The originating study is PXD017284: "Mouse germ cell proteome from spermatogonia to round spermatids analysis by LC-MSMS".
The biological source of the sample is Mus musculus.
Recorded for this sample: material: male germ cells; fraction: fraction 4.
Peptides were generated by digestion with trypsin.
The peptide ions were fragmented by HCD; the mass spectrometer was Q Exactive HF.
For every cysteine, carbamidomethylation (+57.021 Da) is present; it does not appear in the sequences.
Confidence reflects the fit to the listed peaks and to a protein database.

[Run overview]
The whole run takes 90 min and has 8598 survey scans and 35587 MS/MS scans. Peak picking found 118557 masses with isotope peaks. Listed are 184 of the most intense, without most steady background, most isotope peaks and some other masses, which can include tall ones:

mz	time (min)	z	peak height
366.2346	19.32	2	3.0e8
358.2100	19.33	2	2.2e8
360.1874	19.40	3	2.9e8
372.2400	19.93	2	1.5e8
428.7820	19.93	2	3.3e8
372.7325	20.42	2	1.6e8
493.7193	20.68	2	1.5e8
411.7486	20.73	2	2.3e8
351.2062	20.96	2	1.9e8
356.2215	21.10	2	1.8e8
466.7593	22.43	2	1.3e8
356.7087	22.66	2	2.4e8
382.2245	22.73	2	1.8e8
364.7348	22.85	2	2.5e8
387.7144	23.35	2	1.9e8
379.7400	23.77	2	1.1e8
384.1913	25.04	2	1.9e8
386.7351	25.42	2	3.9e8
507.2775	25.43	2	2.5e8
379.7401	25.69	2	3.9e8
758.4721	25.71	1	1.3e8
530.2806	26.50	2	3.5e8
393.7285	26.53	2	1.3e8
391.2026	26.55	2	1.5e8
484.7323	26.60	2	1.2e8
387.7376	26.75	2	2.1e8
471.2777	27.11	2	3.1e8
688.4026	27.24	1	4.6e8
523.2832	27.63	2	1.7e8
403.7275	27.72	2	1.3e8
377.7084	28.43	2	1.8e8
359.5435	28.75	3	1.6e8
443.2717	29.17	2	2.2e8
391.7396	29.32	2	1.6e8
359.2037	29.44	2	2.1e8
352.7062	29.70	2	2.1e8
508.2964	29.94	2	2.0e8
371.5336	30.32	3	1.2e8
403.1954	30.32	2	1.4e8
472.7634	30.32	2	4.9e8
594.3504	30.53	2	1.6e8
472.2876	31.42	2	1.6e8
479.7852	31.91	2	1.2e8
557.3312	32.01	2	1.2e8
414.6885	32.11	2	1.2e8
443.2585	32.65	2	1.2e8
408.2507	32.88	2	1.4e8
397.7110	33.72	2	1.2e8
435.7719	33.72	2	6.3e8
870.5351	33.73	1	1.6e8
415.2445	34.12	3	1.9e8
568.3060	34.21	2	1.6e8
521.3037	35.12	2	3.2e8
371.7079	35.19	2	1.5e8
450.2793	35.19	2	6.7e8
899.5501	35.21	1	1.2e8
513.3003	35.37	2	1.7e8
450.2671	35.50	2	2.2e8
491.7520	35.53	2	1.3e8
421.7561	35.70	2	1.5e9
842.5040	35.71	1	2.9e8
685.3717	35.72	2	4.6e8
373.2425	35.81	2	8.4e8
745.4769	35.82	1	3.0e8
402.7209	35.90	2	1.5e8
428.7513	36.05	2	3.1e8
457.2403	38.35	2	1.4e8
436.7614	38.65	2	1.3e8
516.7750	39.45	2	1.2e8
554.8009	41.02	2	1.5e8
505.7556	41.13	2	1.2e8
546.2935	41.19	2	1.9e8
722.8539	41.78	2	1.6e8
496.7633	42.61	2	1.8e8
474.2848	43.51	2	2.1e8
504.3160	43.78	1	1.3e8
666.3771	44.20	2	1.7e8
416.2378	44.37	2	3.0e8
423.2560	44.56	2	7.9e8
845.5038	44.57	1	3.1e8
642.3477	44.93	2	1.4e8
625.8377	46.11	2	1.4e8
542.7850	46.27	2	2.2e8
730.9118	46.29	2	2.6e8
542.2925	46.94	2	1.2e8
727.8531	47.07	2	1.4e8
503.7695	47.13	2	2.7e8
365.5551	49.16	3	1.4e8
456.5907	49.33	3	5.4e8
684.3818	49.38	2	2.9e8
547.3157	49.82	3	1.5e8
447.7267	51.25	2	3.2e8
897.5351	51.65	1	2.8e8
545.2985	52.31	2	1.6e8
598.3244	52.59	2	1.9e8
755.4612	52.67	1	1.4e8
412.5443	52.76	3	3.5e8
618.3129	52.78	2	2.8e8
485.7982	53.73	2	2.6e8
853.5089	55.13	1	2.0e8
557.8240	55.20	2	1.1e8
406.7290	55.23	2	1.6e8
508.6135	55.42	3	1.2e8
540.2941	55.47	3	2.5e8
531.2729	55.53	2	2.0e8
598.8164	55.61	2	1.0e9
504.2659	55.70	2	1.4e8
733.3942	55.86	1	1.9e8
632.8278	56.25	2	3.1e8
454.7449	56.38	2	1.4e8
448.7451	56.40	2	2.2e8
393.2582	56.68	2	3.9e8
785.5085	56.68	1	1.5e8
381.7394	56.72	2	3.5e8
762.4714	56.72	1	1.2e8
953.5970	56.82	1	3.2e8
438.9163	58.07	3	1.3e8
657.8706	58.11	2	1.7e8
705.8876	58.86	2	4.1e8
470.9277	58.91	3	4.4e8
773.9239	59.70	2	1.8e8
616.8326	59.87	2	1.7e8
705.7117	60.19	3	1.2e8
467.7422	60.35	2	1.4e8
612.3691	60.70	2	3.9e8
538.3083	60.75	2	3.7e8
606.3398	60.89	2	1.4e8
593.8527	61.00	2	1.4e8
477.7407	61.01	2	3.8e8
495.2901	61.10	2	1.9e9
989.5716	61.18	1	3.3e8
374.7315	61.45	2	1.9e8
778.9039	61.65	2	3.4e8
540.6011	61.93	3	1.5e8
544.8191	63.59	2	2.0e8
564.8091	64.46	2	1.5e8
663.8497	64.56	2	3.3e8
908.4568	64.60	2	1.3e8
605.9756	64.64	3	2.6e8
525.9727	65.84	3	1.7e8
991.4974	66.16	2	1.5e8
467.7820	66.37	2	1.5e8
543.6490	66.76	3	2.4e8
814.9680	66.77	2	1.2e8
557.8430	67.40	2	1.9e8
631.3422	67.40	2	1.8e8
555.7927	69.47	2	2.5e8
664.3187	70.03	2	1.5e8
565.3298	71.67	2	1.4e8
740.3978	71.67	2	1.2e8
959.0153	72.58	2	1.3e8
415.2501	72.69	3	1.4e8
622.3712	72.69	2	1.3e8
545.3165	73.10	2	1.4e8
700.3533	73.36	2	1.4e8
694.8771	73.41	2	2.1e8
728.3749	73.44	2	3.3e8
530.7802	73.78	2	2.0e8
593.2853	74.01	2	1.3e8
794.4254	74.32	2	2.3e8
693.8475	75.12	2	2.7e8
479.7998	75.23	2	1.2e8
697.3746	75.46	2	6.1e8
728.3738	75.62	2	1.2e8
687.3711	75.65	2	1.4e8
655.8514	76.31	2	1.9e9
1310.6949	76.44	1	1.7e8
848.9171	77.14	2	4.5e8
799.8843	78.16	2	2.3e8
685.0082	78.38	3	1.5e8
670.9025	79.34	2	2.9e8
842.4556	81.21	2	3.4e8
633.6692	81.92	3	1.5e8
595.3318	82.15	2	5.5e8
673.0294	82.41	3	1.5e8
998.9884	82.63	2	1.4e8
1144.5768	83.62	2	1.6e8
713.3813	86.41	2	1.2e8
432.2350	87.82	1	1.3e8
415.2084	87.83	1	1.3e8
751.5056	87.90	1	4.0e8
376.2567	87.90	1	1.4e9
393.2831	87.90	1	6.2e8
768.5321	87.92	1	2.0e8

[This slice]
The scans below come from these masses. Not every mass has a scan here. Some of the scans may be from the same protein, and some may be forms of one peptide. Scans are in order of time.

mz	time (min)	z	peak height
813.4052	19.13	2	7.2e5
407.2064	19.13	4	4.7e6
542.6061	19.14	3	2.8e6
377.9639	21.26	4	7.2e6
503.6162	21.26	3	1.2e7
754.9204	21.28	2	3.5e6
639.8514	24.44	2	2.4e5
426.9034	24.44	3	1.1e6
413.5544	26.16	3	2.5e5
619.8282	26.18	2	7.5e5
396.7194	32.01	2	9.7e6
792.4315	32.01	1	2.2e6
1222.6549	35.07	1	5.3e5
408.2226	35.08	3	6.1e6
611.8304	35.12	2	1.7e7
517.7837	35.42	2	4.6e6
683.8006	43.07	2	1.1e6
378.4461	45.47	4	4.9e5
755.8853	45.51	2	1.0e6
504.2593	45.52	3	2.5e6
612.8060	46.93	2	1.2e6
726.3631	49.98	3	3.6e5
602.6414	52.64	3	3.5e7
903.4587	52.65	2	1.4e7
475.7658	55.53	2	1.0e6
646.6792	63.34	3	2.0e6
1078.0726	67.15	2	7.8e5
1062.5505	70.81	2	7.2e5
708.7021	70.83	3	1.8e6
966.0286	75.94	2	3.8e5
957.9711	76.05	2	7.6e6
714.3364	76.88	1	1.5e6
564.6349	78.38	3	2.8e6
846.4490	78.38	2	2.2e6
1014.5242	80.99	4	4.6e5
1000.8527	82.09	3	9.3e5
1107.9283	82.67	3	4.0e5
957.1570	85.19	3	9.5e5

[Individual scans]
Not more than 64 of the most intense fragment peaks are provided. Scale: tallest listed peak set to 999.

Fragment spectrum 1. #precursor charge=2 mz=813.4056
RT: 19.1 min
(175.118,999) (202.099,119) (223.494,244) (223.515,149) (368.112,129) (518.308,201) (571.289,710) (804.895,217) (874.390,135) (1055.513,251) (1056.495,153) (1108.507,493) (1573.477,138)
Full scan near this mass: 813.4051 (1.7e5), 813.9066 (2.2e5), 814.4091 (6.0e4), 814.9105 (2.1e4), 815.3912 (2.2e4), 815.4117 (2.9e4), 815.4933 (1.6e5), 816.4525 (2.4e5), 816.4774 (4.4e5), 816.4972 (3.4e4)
Top hit: LTFRPHSTDSATHR
P(correct): 90%
From: RNA polymerase-associated protein LEO1 (Leo1, Q5XJE5)
Peak labels:
  175.118 y1
  571.289 y5
  1108.507 y10
  1055.513 b9
  804.895 p-17^2+
  518.308 b4
  874.390 y8

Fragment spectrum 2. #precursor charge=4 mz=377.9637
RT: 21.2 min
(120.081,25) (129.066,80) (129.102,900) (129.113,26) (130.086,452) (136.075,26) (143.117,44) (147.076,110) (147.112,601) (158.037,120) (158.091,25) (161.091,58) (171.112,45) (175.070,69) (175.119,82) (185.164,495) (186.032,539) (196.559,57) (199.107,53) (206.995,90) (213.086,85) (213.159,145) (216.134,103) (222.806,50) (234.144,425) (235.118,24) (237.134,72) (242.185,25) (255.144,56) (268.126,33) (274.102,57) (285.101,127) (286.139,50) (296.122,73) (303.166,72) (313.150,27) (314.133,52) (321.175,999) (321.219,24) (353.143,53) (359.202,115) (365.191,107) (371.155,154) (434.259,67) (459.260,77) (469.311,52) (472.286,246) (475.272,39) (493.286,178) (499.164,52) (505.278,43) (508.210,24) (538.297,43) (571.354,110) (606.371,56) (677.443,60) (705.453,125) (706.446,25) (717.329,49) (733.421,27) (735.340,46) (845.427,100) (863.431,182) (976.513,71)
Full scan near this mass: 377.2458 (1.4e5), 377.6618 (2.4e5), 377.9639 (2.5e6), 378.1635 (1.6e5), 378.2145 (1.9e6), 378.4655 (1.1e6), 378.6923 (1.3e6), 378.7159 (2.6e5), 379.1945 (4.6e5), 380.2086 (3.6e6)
Top hit: VLKQVHPDTGISSK
P(correct): 99%
From: Histone H2B type 1-F/J/L (H2bc7, P10853) (or a close relative)
Peak labels:
  321.175 y3
  129.102 y1-18
  147.112 y1
  185.164 a2
  130.086 y1-17
  234.144 y2
  493.286 int KQVH
  371.155 int PDTG
  213.159 b2
  359.202 b10^3+
  147.076 int SS-28
  365.191 int QVH
  216.134 y2-18
  213.086 int PD
  459.260 b8^2+
  296.122 int PDT-18
  303.166 y3-18
  237.134 int VH
  175.070 int SS
  434.259 y4
  161.091 y3^2+
  274.102 int DTG
  314.133 int PDT
  469.311 b4
  171.112 int GI
  143.117 int GI-28
  538.297 b10^2+
  242.185 int LK
  235.118 int HP

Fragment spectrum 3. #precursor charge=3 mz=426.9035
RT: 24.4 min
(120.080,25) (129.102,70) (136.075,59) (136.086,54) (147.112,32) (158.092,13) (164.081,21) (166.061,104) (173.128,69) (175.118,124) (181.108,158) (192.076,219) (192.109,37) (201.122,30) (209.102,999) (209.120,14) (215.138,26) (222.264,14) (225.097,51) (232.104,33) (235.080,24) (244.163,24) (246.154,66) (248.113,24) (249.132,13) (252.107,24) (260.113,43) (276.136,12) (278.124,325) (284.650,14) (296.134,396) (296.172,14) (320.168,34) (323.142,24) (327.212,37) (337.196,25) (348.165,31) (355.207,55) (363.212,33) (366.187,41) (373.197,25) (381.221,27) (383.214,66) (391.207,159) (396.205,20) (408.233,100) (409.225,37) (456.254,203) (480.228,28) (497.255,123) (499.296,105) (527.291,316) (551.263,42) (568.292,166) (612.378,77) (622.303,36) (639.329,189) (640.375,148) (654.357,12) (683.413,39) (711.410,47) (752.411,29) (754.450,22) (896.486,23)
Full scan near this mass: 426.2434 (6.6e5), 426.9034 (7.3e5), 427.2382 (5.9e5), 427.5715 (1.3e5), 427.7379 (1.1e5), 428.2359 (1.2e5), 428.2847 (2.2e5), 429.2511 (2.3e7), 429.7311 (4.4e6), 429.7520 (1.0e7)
Top hit: RGLEALAANHAR
P(correct): 99%
From: Tyrosine--tRNA ligase, mitochondrial (Yars2, Q8BYL4)
Peak labels:
  527.291 b5
  456.254 b4
  639.329 y6
  568.292 y5
  640.375 b6
  175.118 y1
  497.255 y4
  499.296 a5
  612.378 a6
  383.214 y3
  246.154 y2
  711.410 b7
  551.263 y5-17
  366.187 y3-17
  683.413 a7
  192.109 y3^2+
  327.212 b3
  622.303 y6-17
  320.168 y6^2+
  752.411 y7
  480.228 y4-17
  323.142 int ANH
  896.486 b9
  284.650 y5^2+
  249.132 y4^2+
  158.092 y1-17
  276.136 y5-17^2+

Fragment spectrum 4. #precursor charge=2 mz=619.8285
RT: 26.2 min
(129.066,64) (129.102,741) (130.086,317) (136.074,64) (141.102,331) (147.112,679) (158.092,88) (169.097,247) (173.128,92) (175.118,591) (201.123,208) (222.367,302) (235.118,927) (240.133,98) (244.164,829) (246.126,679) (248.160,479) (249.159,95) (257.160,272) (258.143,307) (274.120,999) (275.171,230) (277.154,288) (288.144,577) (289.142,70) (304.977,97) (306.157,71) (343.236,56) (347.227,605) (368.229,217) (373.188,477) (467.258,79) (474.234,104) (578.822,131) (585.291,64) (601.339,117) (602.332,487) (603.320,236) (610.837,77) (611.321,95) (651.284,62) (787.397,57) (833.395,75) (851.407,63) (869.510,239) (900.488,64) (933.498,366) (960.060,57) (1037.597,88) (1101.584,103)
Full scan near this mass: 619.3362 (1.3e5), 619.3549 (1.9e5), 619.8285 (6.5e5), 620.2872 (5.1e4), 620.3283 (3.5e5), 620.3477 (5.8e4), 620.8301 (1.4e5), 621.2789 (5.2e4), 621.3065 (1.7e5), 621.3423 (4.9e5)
Top hit: HPAPTM[Oxidation]LSIQK
P(correct): 99%
From: Transcription elongation regulator 1 (Tcerg1, Q8CGF7)
Peak labels:
  235.118 b2
  129.102 y1-18
  147.112 y1
  288.144 b3-18
  933.498 y8
  130.086 y1-17
  258.143 y2-17
  257.160 y2-18
  869.510 y8-64
  275.171 y2
  1101.584 y10
  611.321 p-17^2+
  1037.597 y10-64
  467.258 y8^2+
  610.837 p-18^2+
  833.395 b8-18
  306.157 b3
  900.488 b9-64
  851.407 b8
  651.284 b6

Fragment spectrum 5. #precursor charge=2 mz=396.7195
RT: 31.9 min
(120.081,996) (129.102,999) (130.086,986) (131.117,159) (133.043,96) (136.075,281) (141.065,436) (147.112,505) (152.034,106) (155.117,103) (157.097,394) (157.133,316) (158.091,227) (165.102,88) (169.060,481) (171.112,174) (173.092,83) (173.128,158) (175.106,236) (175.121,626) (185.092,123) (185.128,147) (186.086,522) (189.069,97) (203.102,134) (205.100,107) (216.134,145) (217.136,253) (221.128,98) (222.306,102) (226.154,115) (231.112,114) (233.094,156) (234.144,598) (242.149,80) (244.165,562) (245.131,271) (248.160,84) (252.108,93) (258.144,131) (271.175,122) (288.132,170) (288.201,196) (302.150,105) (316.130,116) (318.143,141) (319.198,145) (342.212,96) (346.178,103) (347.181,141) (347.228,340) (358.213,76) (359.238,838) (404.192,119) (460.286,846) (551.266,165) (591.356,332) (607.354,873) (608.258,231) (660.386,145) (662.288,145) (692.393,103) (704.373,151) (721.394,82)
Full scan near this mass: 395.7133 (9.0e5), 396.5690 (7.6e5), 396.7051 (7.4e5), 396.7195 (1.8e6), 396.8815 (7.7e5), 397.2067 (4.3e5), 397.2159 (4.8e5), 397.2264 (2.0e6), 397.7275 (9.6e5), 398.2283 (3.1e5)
Top hit: ANFTAIR
P(correct): 99%
From: Golgi SNAP receptor complex member 1 (Gosr1, O88630)
Peak labels:
  120.081 F immonium
  607.354 y5
  460.286 y4
  359.238 y3
  175.121 y1
  186.086 b2
  169.060 b2-17
  158.091 a2
  288.201 y2
  704.373 y6-17
  271.175 y2-17
  316.130 b3-17
  342.212 y3-17
  721.394 y6

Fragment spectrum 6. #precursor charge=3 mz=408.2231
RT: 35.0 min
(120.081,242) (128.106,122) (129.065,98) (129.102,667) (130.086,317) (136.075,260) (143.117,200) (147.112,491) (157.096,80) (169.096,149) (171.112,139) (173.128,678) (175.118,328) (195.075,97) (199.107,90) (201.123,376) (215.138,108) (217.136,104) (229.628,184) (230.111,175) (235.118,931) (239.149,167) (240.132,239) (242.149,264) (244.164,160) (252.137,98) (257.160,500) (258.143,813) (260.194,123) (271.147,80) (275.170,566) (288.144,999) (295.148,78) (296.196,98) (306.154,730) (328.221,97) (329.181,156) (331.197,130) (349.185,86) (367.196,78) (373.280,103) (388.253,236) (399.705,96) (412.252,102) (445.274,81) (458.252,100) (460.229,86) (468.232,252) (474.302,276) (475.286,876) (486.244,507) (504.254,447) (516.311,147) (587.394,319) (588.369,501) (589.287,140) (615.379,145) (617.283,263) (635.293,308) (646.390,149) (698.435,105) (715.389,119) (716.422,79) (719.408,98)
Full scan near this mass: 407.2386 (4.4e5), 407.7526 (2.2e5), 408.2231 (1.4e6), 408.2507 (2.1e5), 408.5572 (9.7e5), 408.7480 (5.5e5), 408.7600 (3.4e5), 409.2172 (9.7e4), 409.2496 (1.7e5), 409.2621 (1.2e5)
Against scan 4, the neutral mass is about 15.99 Da lighter. The peaks in common include scan 4's b2, b3, y1 and y2. Moved by the same mass: scan 4's b6 to 635.293.
Top hit: HPAPTMLSIQK
P(correct): 99%
From: Transcription elongation regulator 1 (Tcerg1, Q8CGF7)
Peak labels:
  288.144 b3-18
  235.118 b2
  475.286 y4
  258.143 y2-17
  306.154 b3
  173.128 int LS-28
  129.102 y1-18
  275.170 y2
  486.244 b5-18
  588.369 y5
  257.160 y2-18
  147.112 y1
  504.254 b5
  201.123 int LS
  130.086 y1-17
  635.293 b6
  242.149 int IQ
  617.283 b6-18
  388.253 y3
  329.181 int SIQ
  169.096 int PA
  171.112 int PT-28
  719.408 y6
  199.107 int PT
  367.196 int PAPT

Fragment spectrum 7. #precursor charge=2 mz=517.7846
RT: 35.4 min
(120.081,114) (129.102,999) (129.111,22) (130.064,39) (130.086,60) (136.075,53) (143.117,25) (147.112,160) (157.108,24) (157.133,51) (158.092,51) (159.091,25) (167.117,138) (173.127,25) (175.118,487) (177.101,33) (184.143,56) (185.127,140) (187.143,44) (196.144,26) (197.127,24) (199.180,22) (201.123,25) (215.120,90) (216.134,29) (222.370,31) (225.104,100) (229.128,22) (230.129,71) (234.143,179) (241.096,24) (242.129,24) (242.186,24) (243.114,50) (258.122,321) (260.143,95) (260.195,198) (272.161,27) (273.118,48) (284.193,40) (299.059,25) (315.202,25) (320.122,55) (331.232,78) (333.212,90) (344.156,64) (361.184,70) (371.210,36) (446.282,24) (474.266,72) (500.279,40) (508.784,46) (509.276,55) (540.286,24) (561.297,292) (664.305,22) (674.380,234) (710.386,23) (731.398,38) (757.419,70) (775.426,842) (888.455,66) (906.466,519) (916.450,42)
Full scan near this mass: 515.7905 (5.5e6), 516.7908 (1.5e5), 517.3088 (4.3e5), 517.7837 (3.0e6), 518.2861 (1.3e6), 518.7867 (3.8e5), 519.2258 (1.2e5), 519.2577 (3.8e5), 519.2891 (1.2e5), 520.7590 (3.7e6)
Top hit: KMTLSLADR
P(correct): 99%
From: RNA polymerase-associated protein LEO1 (Leo1, Q5XJE5)
Peak labels:
  775.426 y7
  906.466 y8
  175.118 y1
  561.297 b5
  674.380 b6
  185.127 int LA
  260.143 b2
  474.266 b4
  757.419 y7-18
  361.184 b3
  888.455 y8-18
  344.156 y3-17
  509.276 p-17^2+
  157.133 int LA-28
  158.092 y1-17
  243.114 b2-17
  273.118 y2-17
  508.784 p-18^2+
  173.127 int LS-28
  201.123 int LS
  242.129 b2-18
  157.108 y1-18
  129.111 R immonium
  229.128 b4-17^2+

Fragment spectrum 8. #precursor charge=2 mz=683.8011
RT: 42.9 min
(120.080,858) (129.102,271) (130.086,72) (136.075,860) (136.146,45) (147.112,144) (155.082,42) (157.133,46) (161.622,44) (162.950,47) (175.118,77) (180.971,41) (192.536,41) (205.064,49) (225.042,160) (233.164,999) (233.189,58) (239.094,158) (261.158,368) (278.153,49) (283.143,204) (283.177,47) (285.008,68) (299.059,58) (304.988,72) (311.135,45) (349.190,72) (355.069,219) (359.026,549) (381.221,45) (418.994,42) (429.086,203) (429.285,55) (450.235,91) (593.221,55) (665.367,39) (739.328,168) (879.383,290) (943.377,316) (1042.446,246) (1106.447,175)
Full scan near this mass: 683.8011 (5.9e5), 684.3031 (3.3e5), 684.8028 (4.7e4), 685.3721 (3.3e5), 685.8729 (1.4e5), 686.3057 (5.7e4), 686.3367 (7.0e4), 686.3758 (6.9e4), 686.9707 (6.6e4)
Top hit: LFYGM[Oxidation]SSDTAMK
P(correct): 99%
From: GMP reductase 1 (Gmpr, Q9DCZ1)
Peak labels:
  233.164 a2
  136.075 Y immonium
  120.080 F immonium
  261.158 b2
  943.377 y9
  879.383 y9-64
  129.102 y1-18
  1042.446 y10-64
  283.143 int FY-28
  1106.447 y10
  739.328 y7
  147.112 y1
  450.235 y4
  349.190 y3
  130.086 y1-17
  278.153 y2
  205.064 int GM[Oxidation]
  311.135 int FY

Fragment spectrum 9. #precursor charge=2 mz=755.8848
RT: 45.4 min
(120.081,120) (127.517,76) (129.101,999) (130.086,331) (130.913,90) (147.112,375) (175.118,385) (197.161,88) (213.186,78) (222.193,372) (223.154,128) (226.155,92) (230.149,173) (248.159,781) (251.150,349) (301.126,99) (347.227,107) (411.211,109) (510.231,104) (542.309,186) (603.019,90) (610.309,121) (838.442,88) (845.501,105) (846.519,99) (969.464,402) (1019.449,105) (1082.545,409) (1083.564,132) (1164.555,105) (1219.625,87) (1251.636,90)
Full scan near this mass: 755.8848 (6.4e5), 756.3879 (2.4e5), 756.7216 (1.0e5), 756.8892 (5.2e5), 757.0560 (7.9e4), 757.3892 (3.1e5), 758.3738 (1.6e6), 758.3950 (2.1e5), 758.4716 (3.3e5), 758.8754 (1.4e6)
Top hit: KYHLMQFSEVTK
P(correct): 99%
From: PCI domain-containing protein 2 (Pcid2, Q8BFV2)
Peak labels:
  129.101 y1-18
  248.159 y2
  1082.545 y9
  969.464 y8
  147.112 y1
  251.150 int HL
  130.086 y1-17
  542.309 b4
  230.149 y2-18
  223.154 int HL-28
  610.309 y10^2+
  120.081 F immonium
  411.211 b3-18
  347.227 y3
  1164.555 b9
  838.442 y7
  1219.625 y10

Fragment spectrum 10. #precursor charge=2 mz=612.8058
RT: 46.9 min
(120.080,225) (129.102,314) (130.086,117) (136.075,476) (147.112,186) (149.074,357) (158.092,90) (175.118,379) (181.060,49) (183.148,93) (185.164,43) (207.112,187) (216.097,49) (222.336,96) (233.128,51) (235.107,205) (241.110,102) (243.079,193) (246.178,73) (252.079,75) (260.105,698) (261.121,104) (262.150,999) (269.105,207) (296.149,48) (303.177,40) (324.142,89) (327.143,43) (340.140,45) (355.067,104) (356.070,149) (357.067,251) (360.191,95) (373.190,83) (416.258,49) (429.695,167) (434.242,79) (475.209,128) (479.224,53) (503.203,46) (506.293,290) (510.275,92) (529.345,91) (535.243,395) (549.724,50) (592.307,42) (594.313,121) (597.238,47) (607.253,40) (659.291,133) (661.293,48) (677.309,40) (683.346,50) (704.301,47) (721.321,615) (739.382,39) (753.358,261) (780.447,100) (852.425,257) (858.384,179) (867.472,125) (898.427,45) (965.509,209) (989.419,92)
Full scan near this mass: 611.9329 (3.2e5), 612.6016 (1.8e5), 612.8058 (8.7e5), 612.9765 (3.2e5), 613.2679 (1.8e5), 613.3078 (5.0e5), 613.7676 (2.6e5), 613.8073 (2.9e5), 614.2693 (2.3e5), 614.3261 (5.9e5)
Top hit: MQIVSCPYVK
P(correct): 99%
From: Transcription elongation regulator 1 (Tcerg1, Q8CGF7)
Peak labels:
  260.105 b2
  136.075 Y immonium
  129.102 y1-18
  506.293 y4
  753.358 y6
  852.425 y7
  965.509 y8
  243.079 b2-17
  147.112 y1
  130.086 y1-17
  360.191 int PYV
  373.190 b3
  246.178 y2

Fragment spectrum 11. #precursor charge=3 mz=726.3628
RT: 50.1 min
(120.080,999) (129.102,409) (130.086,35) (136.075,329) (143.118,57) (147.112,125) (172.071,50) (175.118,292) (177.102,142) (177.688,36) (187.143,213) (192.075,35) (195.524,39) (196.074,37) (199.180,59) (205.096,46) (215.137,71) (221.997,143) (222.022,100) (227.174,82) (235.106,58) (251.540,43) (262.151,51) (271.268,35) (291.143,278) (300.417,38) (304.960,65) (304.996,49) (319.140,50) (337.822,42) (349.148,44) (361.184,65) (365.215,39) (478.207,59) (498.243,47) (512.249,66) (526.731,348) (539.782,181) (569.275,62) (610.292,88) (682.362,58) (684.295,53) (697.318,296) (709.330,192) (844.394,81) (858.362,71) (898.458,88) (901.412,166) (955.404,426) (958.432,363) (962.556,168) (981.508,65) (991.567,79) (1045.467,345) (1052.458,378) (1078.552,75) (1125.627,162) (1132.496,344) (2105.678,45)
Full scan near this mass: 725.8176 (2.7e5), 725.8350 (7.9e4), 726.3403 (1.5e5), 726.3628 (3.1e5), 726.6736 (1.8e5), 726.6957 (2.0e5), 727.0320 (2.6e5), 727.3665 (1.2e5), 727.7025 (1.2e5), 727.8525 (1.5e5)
Top hit: KVPPGLPSSVYPPSSGDSYSR
P(correct): 90%
From: Transcription factor E2-alpha (Tcf3, P15806)
Peak labels:
  955.404 y9
  1052.458 y10
  526.731 y10^2+
  136.075 Y immonium
  175.118 y1
  962.556 b10
  1125.627 b11
  858.362 y8
  512.249 y4
  478.207 y9^2+
  684.295 y6
  262.151 y2
  365.215 int PPGL

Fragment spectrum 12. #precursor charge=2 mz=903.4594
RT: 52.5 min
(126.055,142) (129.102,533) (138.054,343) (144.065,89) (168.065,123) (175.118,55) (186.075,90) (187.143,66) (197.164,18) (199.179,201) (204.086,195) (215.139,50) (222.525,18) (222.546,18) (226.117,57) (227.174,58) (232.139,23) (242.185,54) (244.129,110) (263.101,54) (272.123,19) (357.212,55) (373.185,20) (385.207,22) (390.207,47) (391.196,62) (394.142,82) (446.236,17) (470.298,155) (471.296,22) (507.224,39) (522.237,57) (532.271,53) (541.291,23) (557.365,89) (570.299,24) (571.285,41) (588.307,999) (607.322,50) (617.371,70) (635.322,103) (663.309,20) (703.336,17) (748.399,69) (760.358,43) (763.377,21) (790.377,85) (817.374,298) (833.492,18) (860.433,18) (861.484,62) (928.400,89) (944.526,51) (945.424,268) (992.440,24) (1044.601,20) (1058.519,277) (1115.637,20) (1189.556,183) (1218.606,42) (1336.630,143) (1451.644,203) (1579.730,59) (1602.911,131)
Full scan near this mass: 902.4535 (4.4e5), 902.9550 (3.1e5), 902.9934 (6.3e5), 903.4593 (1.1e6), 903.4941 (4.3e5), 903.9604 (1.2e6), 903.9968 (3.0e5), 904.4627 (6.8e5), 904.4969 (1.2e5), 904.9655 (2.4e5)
Top hit: IIKDFMIQGGDPTGTGR
P(correct): 99%
From: Peptidyl-prolyl cis-trans isomerase-like 1 (Ppil1, Q9D0W5)
Peak labels:
  588.307 y6
  817.374 y9
  1058.519 y11
  945.424 y10
  1451.644 y14
  199.179 a2
  1189.556 y12
  470.298 b4
  1336.630 y13
  244.129 int KD
  928.400 y10-17
  790.377 y15^2+
  394.142 int DFM
  617.371 b5
  748.399 b6
  391.196 int KDF
  861.484 b7
  1579.730 y15
  227.174 b2
  522.237 int KDFM
  357.212 int IKD
  175.118 y1
  242.185 int IK
  263.101 int DF
  390.207 y4
  760.358 y8
  1218.606 b11
  571.285 y6-17
  507.224 int DFMI
  570.299 y6-18
  232.139 y2
  373.185 y4-17
  833.492 a7
  703.336 y7

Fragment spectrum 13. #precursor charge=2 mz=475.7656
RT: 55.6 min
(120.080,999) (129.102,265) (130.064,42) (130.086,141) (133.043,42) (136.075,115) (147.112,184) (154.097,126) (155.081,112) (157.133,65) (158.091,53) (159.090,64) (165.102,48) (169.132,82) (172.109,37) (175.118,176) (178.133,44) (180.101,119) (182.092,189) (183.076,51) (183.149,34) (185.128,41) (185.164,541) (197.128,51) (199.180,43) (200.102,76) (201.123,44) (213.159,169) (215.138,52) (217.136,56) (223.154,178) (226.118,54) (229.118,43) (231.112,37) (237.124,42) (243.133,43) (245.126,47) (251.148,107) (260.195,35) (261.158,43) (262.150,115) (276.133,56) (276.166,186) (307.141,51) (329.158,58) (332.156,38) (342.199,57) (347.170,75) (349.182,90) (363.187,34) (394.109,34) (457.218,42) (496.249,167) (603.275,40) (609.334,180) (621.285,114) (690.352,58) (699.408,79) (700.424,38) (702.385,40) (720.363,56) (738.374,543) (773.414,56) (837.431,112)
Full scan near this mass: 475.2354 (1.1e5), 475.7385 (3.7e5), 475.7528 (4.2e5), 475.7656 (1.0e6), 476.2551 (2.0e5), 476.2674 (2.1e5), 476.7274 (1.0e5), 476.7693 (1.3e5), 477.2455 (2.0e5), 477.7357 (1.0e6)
Top hit: LVELFSSR
P(correct): 99%
From: BCL2 like 12 (Bcl2l12, Q9D3J3)
Peak labels:
  120.080 F immonium
  738.374 y6
  185.164 a2
  609.334 y5
  175.118 y1
  213.159 b2
  496.249 y4
  262.150 y2
  349.182 y3
  342.199 b3
  720.363 y6-18
  158.091 y1-17
  215.138 int EL-28
  245.126 y2-17
  201.123 int VE-28
  243.133 int EL
  229.118 int VE
  261.158 int LF
  332.156 y3-17

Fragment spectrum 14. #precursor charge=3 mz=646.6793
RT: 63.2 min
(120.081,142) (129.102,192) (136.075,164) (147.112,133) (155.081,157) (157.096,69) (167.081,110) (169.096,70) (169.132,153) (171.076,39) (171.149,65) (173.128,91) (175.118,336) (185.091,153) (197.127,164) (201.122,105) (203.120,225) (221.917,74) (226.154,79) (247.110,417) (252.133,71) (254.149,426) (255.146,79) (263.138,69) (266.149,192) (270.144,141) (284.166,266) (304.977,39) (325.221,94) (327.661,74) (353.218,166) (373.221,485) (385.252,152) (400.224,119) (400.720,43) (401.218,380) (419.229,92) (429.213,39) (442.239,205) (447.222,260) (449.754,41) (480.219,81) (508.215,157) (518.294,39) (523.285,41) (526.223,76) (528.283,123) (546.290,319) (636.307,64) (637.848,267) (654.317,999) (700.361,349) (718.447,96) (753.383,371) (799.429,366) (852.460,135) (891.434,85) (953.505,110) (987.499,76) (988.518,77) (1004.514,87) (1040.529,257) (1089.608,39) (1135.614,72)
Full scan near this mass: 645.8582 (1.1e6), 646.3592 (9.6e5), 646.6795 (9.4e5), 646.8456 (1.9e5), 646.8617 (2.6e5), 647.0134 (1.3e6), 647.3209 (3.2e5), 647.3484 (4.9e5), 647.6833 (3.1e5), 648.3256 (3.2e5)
Top hit: PSVYVPGVVSTVVPDSAHK
P(correct): 99%
From: Splicing factor U2AF 65 kDa subunit (U2af2, P26369)
Peak labels:
  654.317 y6
  254.149 int VPG
  753.383 y7
  799.429 b8
  700.361 b7
  546.290 b5
  284.166 y2
  447.222 b4
  1040.529 y10
  442.239 y4
  266.149 b3-18
  129.102 y1-18
  353.218 int VPGV
  136.075 Y immonium
  197.127 int VP
  508.215 int PDSAH
  155.081 int PG
  185.091 b2
  169.132 int VP-28
  852.460 y8
  147.112 y1
  528.283 b5-18
  167.081 b2-18
  953.505 y9
  201.122 int TV
  419.229 a4
  173.128 int TV-28
  327.661 y6^2+
  157.096 a2
  263.138 int VY
  636.307 y6-18
  518.294 a5
  429.213 b4-18

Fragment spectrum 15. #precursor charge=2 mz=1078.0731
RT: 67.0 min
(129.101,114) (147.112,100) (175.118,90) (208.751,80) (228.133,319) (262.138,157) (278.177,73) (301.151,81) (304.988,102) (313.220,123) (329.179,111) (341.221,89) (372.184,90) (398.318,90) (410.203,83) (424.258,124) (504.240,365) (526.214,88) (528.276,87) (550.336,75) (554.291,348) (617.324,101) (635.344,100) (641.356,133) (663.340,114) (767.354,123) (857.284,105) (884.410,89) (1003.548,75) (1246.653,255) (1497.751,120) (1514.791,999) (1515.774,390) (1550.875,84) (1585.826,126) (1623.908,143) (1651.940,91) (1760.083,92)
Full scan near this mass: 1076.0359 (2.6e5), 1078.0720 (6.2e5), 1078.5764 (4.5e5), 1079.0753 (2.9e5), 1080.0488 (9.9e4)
Top hit: none found

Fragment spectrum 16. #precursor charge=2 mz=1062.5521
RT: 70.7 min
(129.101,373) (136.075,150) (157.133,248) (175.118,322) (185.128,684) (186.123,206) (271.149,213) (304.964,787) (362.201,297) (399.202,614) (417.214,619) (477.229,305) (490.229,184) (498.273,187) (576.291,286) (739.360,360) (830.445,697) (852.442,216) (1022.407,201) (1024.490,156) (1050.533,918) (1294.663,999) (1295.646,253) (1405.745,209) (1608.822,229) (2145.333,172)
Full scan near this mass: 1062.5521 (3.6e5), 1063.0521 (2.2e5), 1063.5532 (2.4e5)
Top hit: ALMTVGKEPFPTIYVDSQK
P(correct): 99%
From: Asparagine--tRNA ligase, cytoplasmic (Nars1, Q8BP47)
Peak labels:
  1294.663 y11
  1050.533 y9
  830.445 b8
  185.128 b2
  417.214 b4
  399.202 b4-18
  129.101 y1-18
  739.360 y6
  477.229 y4
  362.201 y3
  576.291 y5
  157.133 a2
  1608.822 y14
  852.442 y7
  186.123 int GK
  498.273 b5-18
  136.075 Y immonium

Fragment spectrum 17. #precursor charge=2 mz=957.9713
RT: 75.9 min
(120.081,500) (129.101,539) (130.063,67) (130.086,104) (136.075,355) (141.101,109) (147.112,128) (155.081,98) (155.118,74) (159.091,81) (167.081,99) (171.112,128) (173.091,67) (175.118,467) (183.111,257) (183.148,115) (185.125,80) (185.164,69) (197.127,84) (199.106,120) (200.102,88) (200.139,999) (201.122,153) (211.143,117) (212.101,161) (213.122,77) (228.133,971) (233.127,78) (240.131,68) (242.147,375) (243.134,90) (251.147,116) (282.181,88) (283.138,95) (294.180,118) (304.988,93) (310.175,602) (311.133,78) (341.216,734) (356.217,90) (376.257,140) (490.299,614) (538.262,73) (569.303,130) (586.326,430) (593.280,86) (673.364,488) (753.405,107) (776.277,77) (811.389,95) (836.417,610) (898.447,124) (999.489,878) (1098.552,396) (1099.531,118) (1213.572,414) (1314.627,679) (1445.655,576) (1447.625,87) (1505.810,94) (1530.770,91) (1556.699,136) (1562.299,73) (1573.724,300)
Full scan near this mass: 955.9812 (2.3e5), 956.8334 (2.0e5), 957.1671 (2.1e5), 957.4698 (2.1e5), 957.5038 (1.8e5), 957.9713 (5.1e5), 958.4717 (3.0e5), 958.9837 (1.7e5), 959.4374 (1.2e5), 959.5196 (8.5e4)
Top hit: NLLQMTDVYYSPTNVR at M+1
P(correct): 99%
From: Protein HEG homolog 1 (Heg1, E9Q7X6)
Peak labels:
  200.139 a2
  228.133 b2
  999.489 y8
  341.216 b3
  1314.627 y11
  836.417 y7
  1445.655 y12
  673.364 y6
  175.118 y1
  586.326 y5
  1213.572 y10
  1098.552 y9
  242.147 int LQ
  136.075 Y immonium
  1573.724 y13
  1556.699 y13-17
  569.303 y5-17
  171.112 int PT-28
  199.106 int PT

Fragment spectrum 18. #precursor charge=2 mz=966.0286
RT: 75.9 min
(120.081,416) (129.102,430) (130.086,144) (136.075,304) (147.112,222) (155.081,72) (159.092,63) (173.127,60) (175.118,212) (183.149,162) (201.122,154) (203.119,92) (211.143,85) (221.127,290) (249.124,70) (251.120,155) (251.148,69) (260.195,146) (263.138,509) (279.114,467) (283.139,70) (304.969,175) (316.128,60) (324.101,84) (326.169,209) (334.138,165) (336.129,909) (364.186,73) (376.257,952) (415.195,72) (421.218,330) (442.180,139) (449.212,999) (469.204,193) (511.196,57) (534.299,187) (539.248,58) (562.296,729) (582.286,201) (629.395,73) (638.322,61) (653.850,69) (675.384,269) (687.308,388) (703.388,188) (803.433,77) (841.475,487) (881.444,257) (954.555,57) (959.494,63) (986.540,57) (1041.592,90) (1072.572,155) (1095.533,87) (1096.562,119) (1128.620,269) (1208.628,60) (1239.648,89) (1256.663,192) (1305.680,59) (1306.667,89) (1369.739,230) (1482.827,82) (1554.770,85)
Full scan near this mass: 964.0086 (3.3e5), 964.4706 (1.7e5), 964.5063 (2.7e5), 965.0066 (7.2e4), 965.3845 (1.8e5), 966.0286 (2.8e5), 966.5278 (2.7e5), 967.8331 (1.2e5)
Top hit: [Gln->pyro-Glu]-QSHLLLQSSLPDQQLLK
P(correct): 99%
From: Shootin-1 (Shtn1, Q8K2Q9)
Peak labels:
  449.212 b4
  336.129 b3
  562.296 b5
  841.475 y7
  129.102 y1-18
  421.218 a4
  1128.620 y10
  675.384 b6
  147.112 y1
  326.169 int LPD
  582.286 int PDQQL
  469.204 int PDQQ
  534.299 a5
  1072.572 b10-18
  260.195 y2
  130.086 y1-17
  1041.592 y9
  1239.648 y11-17
  803.433 b7
  629.395 y5
  959.494 b9-18
  954.555 y8

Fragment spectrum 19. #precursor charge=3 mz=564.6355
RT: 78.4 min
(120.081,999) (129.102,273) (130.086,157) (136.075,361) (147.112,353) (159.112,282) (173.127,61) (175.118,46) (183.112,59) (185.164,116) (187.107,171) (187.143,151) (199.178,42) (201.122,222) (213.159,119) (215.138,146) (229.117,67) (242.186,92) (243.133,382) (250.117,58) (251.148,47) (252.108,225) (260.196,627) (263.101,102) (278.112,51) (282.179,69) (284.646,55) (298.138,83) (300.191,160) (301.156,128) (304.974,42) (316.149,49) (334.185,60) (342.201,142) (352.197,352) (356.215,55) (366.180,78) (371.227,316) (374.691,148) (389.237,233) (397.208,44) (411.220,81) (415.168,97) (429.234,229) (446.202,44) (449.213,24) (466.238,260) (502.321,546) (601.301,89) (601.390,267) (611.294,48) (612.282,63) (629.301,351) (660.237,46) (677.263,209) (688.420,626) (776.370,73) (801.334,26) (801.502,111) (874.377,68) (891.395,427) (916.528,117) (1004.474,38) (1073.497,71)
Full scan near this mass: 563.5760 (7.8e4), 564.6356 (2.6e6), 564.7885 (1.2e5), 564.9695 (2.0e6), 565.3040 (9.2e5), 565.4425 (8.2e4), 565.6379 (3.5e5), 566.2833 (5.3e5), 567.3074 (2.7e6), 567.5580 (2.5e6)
Top hit: TLHNYFDLSVIELK
P(correct): 99%
From: Cell division control protein 45 homolog (Cdc45, Q9Z1X9)
Peak labels:
  120.081 F immonium
  260.196 y2
  688.420 y6
  502.321 y4
  891.395 b7
  243.133 int IE
  136.075 Y immonium
  147.112 y1
  352.197 b3
  629.301 b5
  371.227 y3-18
  159.112 int SV-28
  129.102 y1-18
  601.390 y5
  466.238 b4
  389.237 y3
  429.234 int SVIE
  252.108 int HN
  201.122 int LS
  187.107 int SV
  300.191 int LSV
  130.086 y1-17
  187.143 a2
  215.138 b2
  342.201 int VIE
  213.159 int VI
  916.528 y8
  185.164 int VI-28
  801.502 y7
  263.101 int FD
  415.168 int HNY
  242.186 y2-18
  298.138 int DLS-18
  776.370 b6
  1073.497 b9-18
  282.179 int LSV-18
  229.117 int DL
  173.127 int LS-28
  334.185 b3-18
  183.112 int LS-18
  250.117 int NY-28
  356.215 int IEL
  278.112 int NY
  316.149 int DLS
  611.294 b5-18
  251.148 int LH
  446.202 b7^2+
  1004.474 b8
  449.213 b4-17

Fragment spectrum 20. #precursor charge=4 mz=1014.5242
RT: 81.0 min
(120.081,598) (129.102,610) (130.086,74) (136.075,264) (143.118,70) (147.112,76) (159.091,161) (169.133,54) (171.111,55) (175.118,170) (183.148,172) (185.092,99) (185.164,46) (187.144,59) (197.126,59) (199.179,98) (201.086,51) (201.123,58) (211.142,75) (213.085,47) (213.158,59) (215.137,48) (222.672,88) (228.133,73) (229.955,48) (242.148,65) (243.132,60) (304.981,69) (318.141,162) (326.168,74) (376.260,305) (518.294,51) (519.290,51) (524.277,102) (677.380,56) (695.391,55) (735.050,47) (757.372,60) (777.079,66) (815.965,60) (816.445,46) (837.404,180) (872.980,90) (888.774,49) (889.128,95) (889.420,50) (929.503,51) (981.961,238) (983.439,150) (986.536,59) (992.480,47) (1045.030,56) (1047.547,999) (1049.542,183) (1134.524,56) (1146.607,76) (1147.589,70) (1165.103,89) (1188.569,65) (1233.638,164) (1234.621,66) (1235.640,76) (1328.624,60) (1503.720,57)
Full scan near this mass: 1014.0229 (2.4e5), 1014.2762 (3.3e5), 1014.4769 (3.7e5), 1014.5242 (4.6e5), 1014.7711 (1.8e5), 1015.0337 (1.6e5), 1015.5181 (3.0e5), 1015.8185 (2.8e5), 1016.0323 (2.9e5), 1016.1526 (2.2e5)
Top hit: KLPATIGDLTHLQELNLNDNQLETFSVPLCTSTLQK at M+3
P(correct): 70%
Other possibilities: KLPATIGDLTHLQELNLNDN[Deamidated]QLETFSVPLCTSTLQK at M+2, probability 10%; none of these, probability 20%
Deamidation and a 13C precursor both add about 1 Da.
From: Leucine-rich repeat protein 1 (Lrr1, D3YY91), if the peptide is right
Peak labels for the leading candidate:
  1047.547 y9
  129.102 y1-18
  120.081 F immonium
  837.404 y7
  1233.638 y11
  524.277 y9^2+
  872.980 b16^2+
  1165.103 b21^2+
  147.112 y1
  1146.607 y10
  130.086 y1-17
  777.079 b21^3+
  815.965 b15^2+
  986.536 b18^2+
  197.126 b4-17^2+
  677.380 y6

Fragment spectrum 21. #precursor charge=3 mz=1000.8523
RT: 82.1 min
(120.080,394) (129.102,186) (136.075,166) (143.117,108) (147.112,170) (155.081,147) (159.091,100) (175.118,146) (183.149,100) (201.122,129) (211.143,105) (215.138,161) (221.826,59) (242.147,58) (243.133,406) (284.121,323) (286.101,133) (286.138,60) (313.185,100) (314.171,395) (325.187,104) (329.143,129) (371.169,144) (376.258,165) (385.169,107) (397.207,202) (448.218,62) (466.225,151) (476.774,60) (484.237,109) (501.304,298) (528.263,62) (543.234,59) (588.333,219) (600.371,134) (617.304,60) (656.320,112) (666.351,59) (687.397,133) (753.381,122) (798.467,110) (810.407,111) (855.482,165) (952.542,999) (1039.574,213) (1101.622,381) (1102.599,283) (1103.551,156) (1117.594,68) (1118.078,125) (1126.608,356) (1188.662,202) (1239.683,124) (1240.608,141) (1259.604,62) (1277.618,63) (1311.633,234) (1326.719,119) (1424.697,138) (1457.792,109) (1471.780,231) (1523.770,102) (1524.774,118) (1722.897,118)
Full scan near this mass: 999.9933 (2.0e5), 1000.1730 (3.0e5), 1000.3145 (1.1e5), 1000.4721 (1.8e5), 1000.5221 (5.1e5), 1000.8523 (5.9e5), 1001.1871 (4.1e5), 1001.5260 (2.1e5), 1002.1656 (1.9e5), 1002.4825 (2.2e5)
Top hit: DTSVGTLSQAGFLPGELSLSSPGPLSPSGIK at M+1
P(correct): 90%
From: Transcription factor E2-alpha (Tcf3, P15806)
Peak labels:
  952.542 y10
  120.080 F immonium
  1126.608 y12
  284.121 int PGE
  501.304 y5
  588.333 y6
  1039.574 y11
  397.207 int LPGE
  129.102 y1-18
  147.112 y1
  855.482 y9
  286.101 b3-18
  329.143 int SSPG
  1239.683 y13
  1326.719 y14
  1722.897 y18
  656.320 b7-18
  798.467 y8
  484.237 int PGELS
  385.169 b4-18
  1277.618 b13
  476.774 y10^2+
  543.234 b6-18
  242.147 y5-18^2+

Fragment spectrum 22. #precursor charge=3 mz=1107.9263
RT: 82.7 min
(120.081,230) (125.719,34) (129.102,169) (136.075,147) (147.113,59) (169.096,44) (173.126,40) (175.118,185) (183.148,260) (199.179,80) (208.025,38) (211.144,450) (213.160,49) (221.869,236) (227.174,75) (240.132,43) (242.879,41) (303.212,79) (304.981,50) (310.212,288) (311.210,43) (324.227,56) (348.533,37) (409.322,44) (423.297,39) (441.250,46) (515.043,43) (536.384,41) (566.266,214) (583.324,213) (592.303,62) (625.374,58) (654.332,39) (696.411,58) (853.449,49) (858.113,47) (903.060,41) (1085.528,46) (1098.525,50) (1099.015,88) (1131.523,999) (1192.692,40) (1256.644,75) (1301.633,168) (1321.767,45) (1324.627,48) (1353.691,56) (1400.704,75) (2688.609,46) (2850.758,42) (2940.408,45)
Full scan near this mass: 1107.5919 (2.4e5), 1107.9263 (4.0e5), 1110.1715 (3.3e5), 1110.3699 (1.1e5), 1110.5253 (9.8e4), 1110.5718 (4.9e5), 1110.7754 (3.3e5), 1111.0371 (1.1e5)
Top hit: LLPLVMAAPLSVEQGTVTVVGIPPETDSSDRK at M+2
P(correct): 80%
Other possibilities: LLPLVMAAPLSVEQ[Deamidated]GTVTVVGIPPETDSSDRK at M+1, probability 5%
Deamidation and a 13C precursor both add about 1 Da.
From: Cell division control protein 45 homolog (Cdc45, Q9Z1X9)
Peak labels for the leading candidate:
  1131.523 y10
  310.212 int PLV
  566.266 y10^2+
  583.324 int PLVMAA
  129.102 y1-18
  1301.633 y12
  199.179 a2
  303.212 y2
  1400.704 y13
  227.174 b2
  592.303 y5
  147.113 y1
  324.227 b3
  441.250 int PLVM
  240.132 int AAP
  536.384 b5
  423.297 int LPLV

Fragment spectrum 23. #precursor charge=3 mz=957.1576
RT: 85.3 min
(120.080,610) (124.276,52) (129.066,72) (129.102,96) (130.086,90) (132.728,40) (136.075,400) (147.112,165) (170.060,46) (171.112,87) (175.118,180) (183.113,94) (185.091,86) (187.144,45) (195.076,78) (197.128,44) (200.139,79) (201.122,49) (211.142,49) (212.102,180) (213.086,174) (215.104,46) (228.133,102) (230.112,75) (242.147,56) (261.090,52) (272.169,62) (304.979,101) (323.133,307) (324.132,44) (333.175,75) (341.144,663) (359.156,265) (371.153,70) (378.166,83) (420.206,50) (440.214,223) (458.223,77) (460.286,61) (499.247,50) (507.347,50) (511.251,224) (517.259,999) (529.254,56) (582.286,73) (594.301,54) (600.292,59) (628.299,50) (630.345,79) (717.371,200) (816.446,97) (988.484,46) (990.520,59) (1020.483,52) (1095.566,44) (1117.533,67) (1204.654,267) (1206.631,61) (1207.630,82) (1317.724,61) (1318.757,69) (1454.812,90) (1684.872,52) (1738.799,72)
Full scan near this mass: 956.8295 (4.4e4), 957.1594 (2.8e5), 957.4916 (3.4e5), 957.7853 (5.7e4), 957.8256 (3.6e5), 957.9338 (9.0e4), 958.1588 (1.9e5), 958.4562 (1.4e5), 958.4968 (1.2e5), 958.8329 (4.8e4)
Top hit: ETQVAAMEVGGITQHIGAFLVSLPSGEK
P(correct): 99%
From: Translation initiation factor IF-2, mitochondrial (Mtif2, Q91YJ5)
Peak labels:
  517.259 y5
  341.144 b3-18
  120.080 F immonium
  1204.654 y12
  359.156 b3
  511.251 b5-18
  440.214 b4-18
  717.371 y7
  212.102 int TQ-18
  213.086 b2-18
  147.112 y1
  228.133 int QV
  816.446 y8
  129.102 y1-18
  183.113 int SL-18
  130.086 y1-17
  1454.812 y14
  171.112 int VA
  185.091 int PS
  200.139 int QV-28
  630.345 y6
  458.223 b4
  230.112 int TQ
  333.175 y3
  582.286 b6-18
  129.066 int GA
  371.153 int PSGE
  1206.631 y24^2+
  1317.724 y13
  600.292 b6
  242.147 int VAA
  529.254 b5
  261.090 int ME
  499.247 y5-18
  420.206 y4
  201.122 int SL
  211.142 int LP

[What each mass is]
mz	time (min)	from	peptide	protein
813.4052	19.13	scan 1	LTFRPHSTDSATHR	Leo1
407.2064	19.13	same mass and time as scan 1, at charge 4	LTFRPHSTDSATHR	Leo1
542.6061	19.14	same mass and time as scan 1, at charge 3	LTFRPHSTDSATHR	Leo1
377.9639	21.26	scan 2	VLKQVHPDTGISSK	H2bc7 (or a close relative)
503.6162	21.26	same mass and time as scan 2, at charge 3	VLKQVHPDTGISSK	H2bc7 (or a close relative)
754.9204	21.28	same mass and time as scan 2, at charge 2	VLKQVHPDTGISSK	H2bc7 (or a close relative)
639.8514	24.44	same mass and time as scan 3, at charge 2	RGLEALAANHAR	Yars2
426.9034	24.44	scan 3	RGLEALAANHAR	Yars2
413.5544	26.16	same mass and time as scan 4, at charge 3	HPAPTM[Oxidation]LSIQK	Tcerg1
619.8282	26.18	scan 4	HPAPTM[Oxidation]LSIQK	Tcerg1
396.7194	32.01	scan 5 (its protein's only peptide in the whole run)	ANFTAIR	Gosr1 (rests on one peptide)
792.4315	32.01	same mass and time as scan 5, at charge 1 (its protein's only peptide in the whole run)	ANFTAIR	Gosr1 (rests on one peptide)
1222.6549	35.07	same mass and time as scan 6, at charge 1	HPAPTMLSIQK	Tcerg1
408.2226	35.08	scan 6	HPAPTMLSIQK	Tcerg1
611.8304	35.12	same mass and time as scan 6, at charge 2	HPAPTMLSIQK	Tcerg1
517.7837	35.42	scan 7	KMTLSLADR	Leo1
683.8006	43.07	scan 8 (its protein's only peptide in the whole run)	LFYGM[Oxidation]SSDTAMK	Gmpr (rests on one peptide)
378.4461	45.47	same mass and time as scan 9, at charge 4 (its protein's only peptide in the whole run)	KYHLMQFSEVTK	Pcid2 (rests on one peptide)
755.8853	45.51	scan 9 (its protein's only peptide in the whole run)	KYHLMQFSEVTK	Pcid2 (rests on one peptide)
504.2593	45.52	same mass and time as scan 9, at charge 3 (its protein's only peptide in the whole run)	KYHLMQFSEVTK	Pcid2 (rests on one peptide)
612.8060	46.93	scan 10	MQIVSCPYVK	Tcerg1
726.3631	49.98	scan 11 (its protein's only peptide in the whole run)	KVPPGLPSSVYPPSSGDSYSR	Tcf3 (rests on one peptide)
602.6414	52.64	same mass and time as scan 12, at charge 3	IIKDFMIQGGDPTGTGR	Ppil1
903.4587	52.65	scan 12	IIKDFMIQGGDPTGTGR	Ppil1
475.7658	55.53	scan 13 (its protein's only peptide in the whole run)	LVELFSSR	Bcl2l12 (rests on one peptide)
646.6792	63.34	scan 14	PSVYVPGVVSTVVPDSAHK	U2af2
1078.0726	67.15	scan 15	unassigned	-
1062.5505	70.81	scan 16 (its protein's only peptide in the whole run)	ALMTVGKEPFPTIYVDSQK	Nars1 (rests on one peptide)
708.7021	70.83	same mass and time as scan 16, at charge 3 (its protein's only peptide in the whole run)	ALMTVGKEPFPTIYVDSQK	Nars1 (rests on one peptide)
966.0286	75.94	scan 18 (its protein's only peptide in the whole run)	[Gln->pyro-Glu]-QSHLLLQSSLPDQQLLK	Shtn1 (rests on one peptide)
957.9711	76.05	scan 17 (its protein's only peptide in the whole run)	NLLQMTDVYYSPTNVR at M+1	Heg1 (rests on one peptide)
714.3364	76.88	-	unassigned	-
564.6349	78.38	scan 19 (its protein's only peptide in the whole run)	TLHNYFDLSVIELK	Cdc45 (rests on one peptide)
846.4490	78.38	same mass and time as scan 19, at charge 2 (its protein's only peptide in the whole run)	TLHNYFDLSVIELK	Cdc45 (rests on one peptide)
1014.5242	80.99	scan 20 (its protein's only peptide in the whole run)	KLPATIGDLTHLQELNLNDNQLETFSVPLCTSTLQK at M+3 (uncertain)	Lrr1, if the peptide is right (rests on one peptide)
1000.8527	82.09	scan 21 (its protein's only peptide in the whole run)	DTSVGTLSQAGFLPGELSLSSPGPLSPSGIK at M+1	Tcf3 (rests on one peptide)
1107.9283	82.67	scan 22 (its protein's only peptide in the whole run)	LLPLVMAAPLSVEQGTVTVVGIPPETDSSDRK at M+2 (uncertain)	Cdc45 (rests on one peptide)
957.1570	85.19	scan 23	ETQVAAMEVGGITQHIGAFLVSLPSGEK	Mtif2

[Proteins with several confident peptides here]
- Scans 1 and 7: 2 peptides of RNA polymerase-associated protein LEO1 (Leo1, Q5XJE5). These scans cover residues 490-512 of its 667 residues.
- Scans 4, 6 and 10: 2 peptides of Transcription elongation regulator 1 (Tcerg1, Q8CGF7). These scans cover residues 385-394 and 591-601 of its 1100 residues.
- Scans 11 and 21: 2 peptides of Transcription factor E2-alpha (Tcf3, P15806). These scans cover residues 115-145 and 176-196 of its 651 residues.
- Scans 19 and 22: 2 peptides of Cell division control protein 45 homolog (Cdc45, Q9Z1X9). These scans cover residues 488-519 and 537-550 of its 566 residues.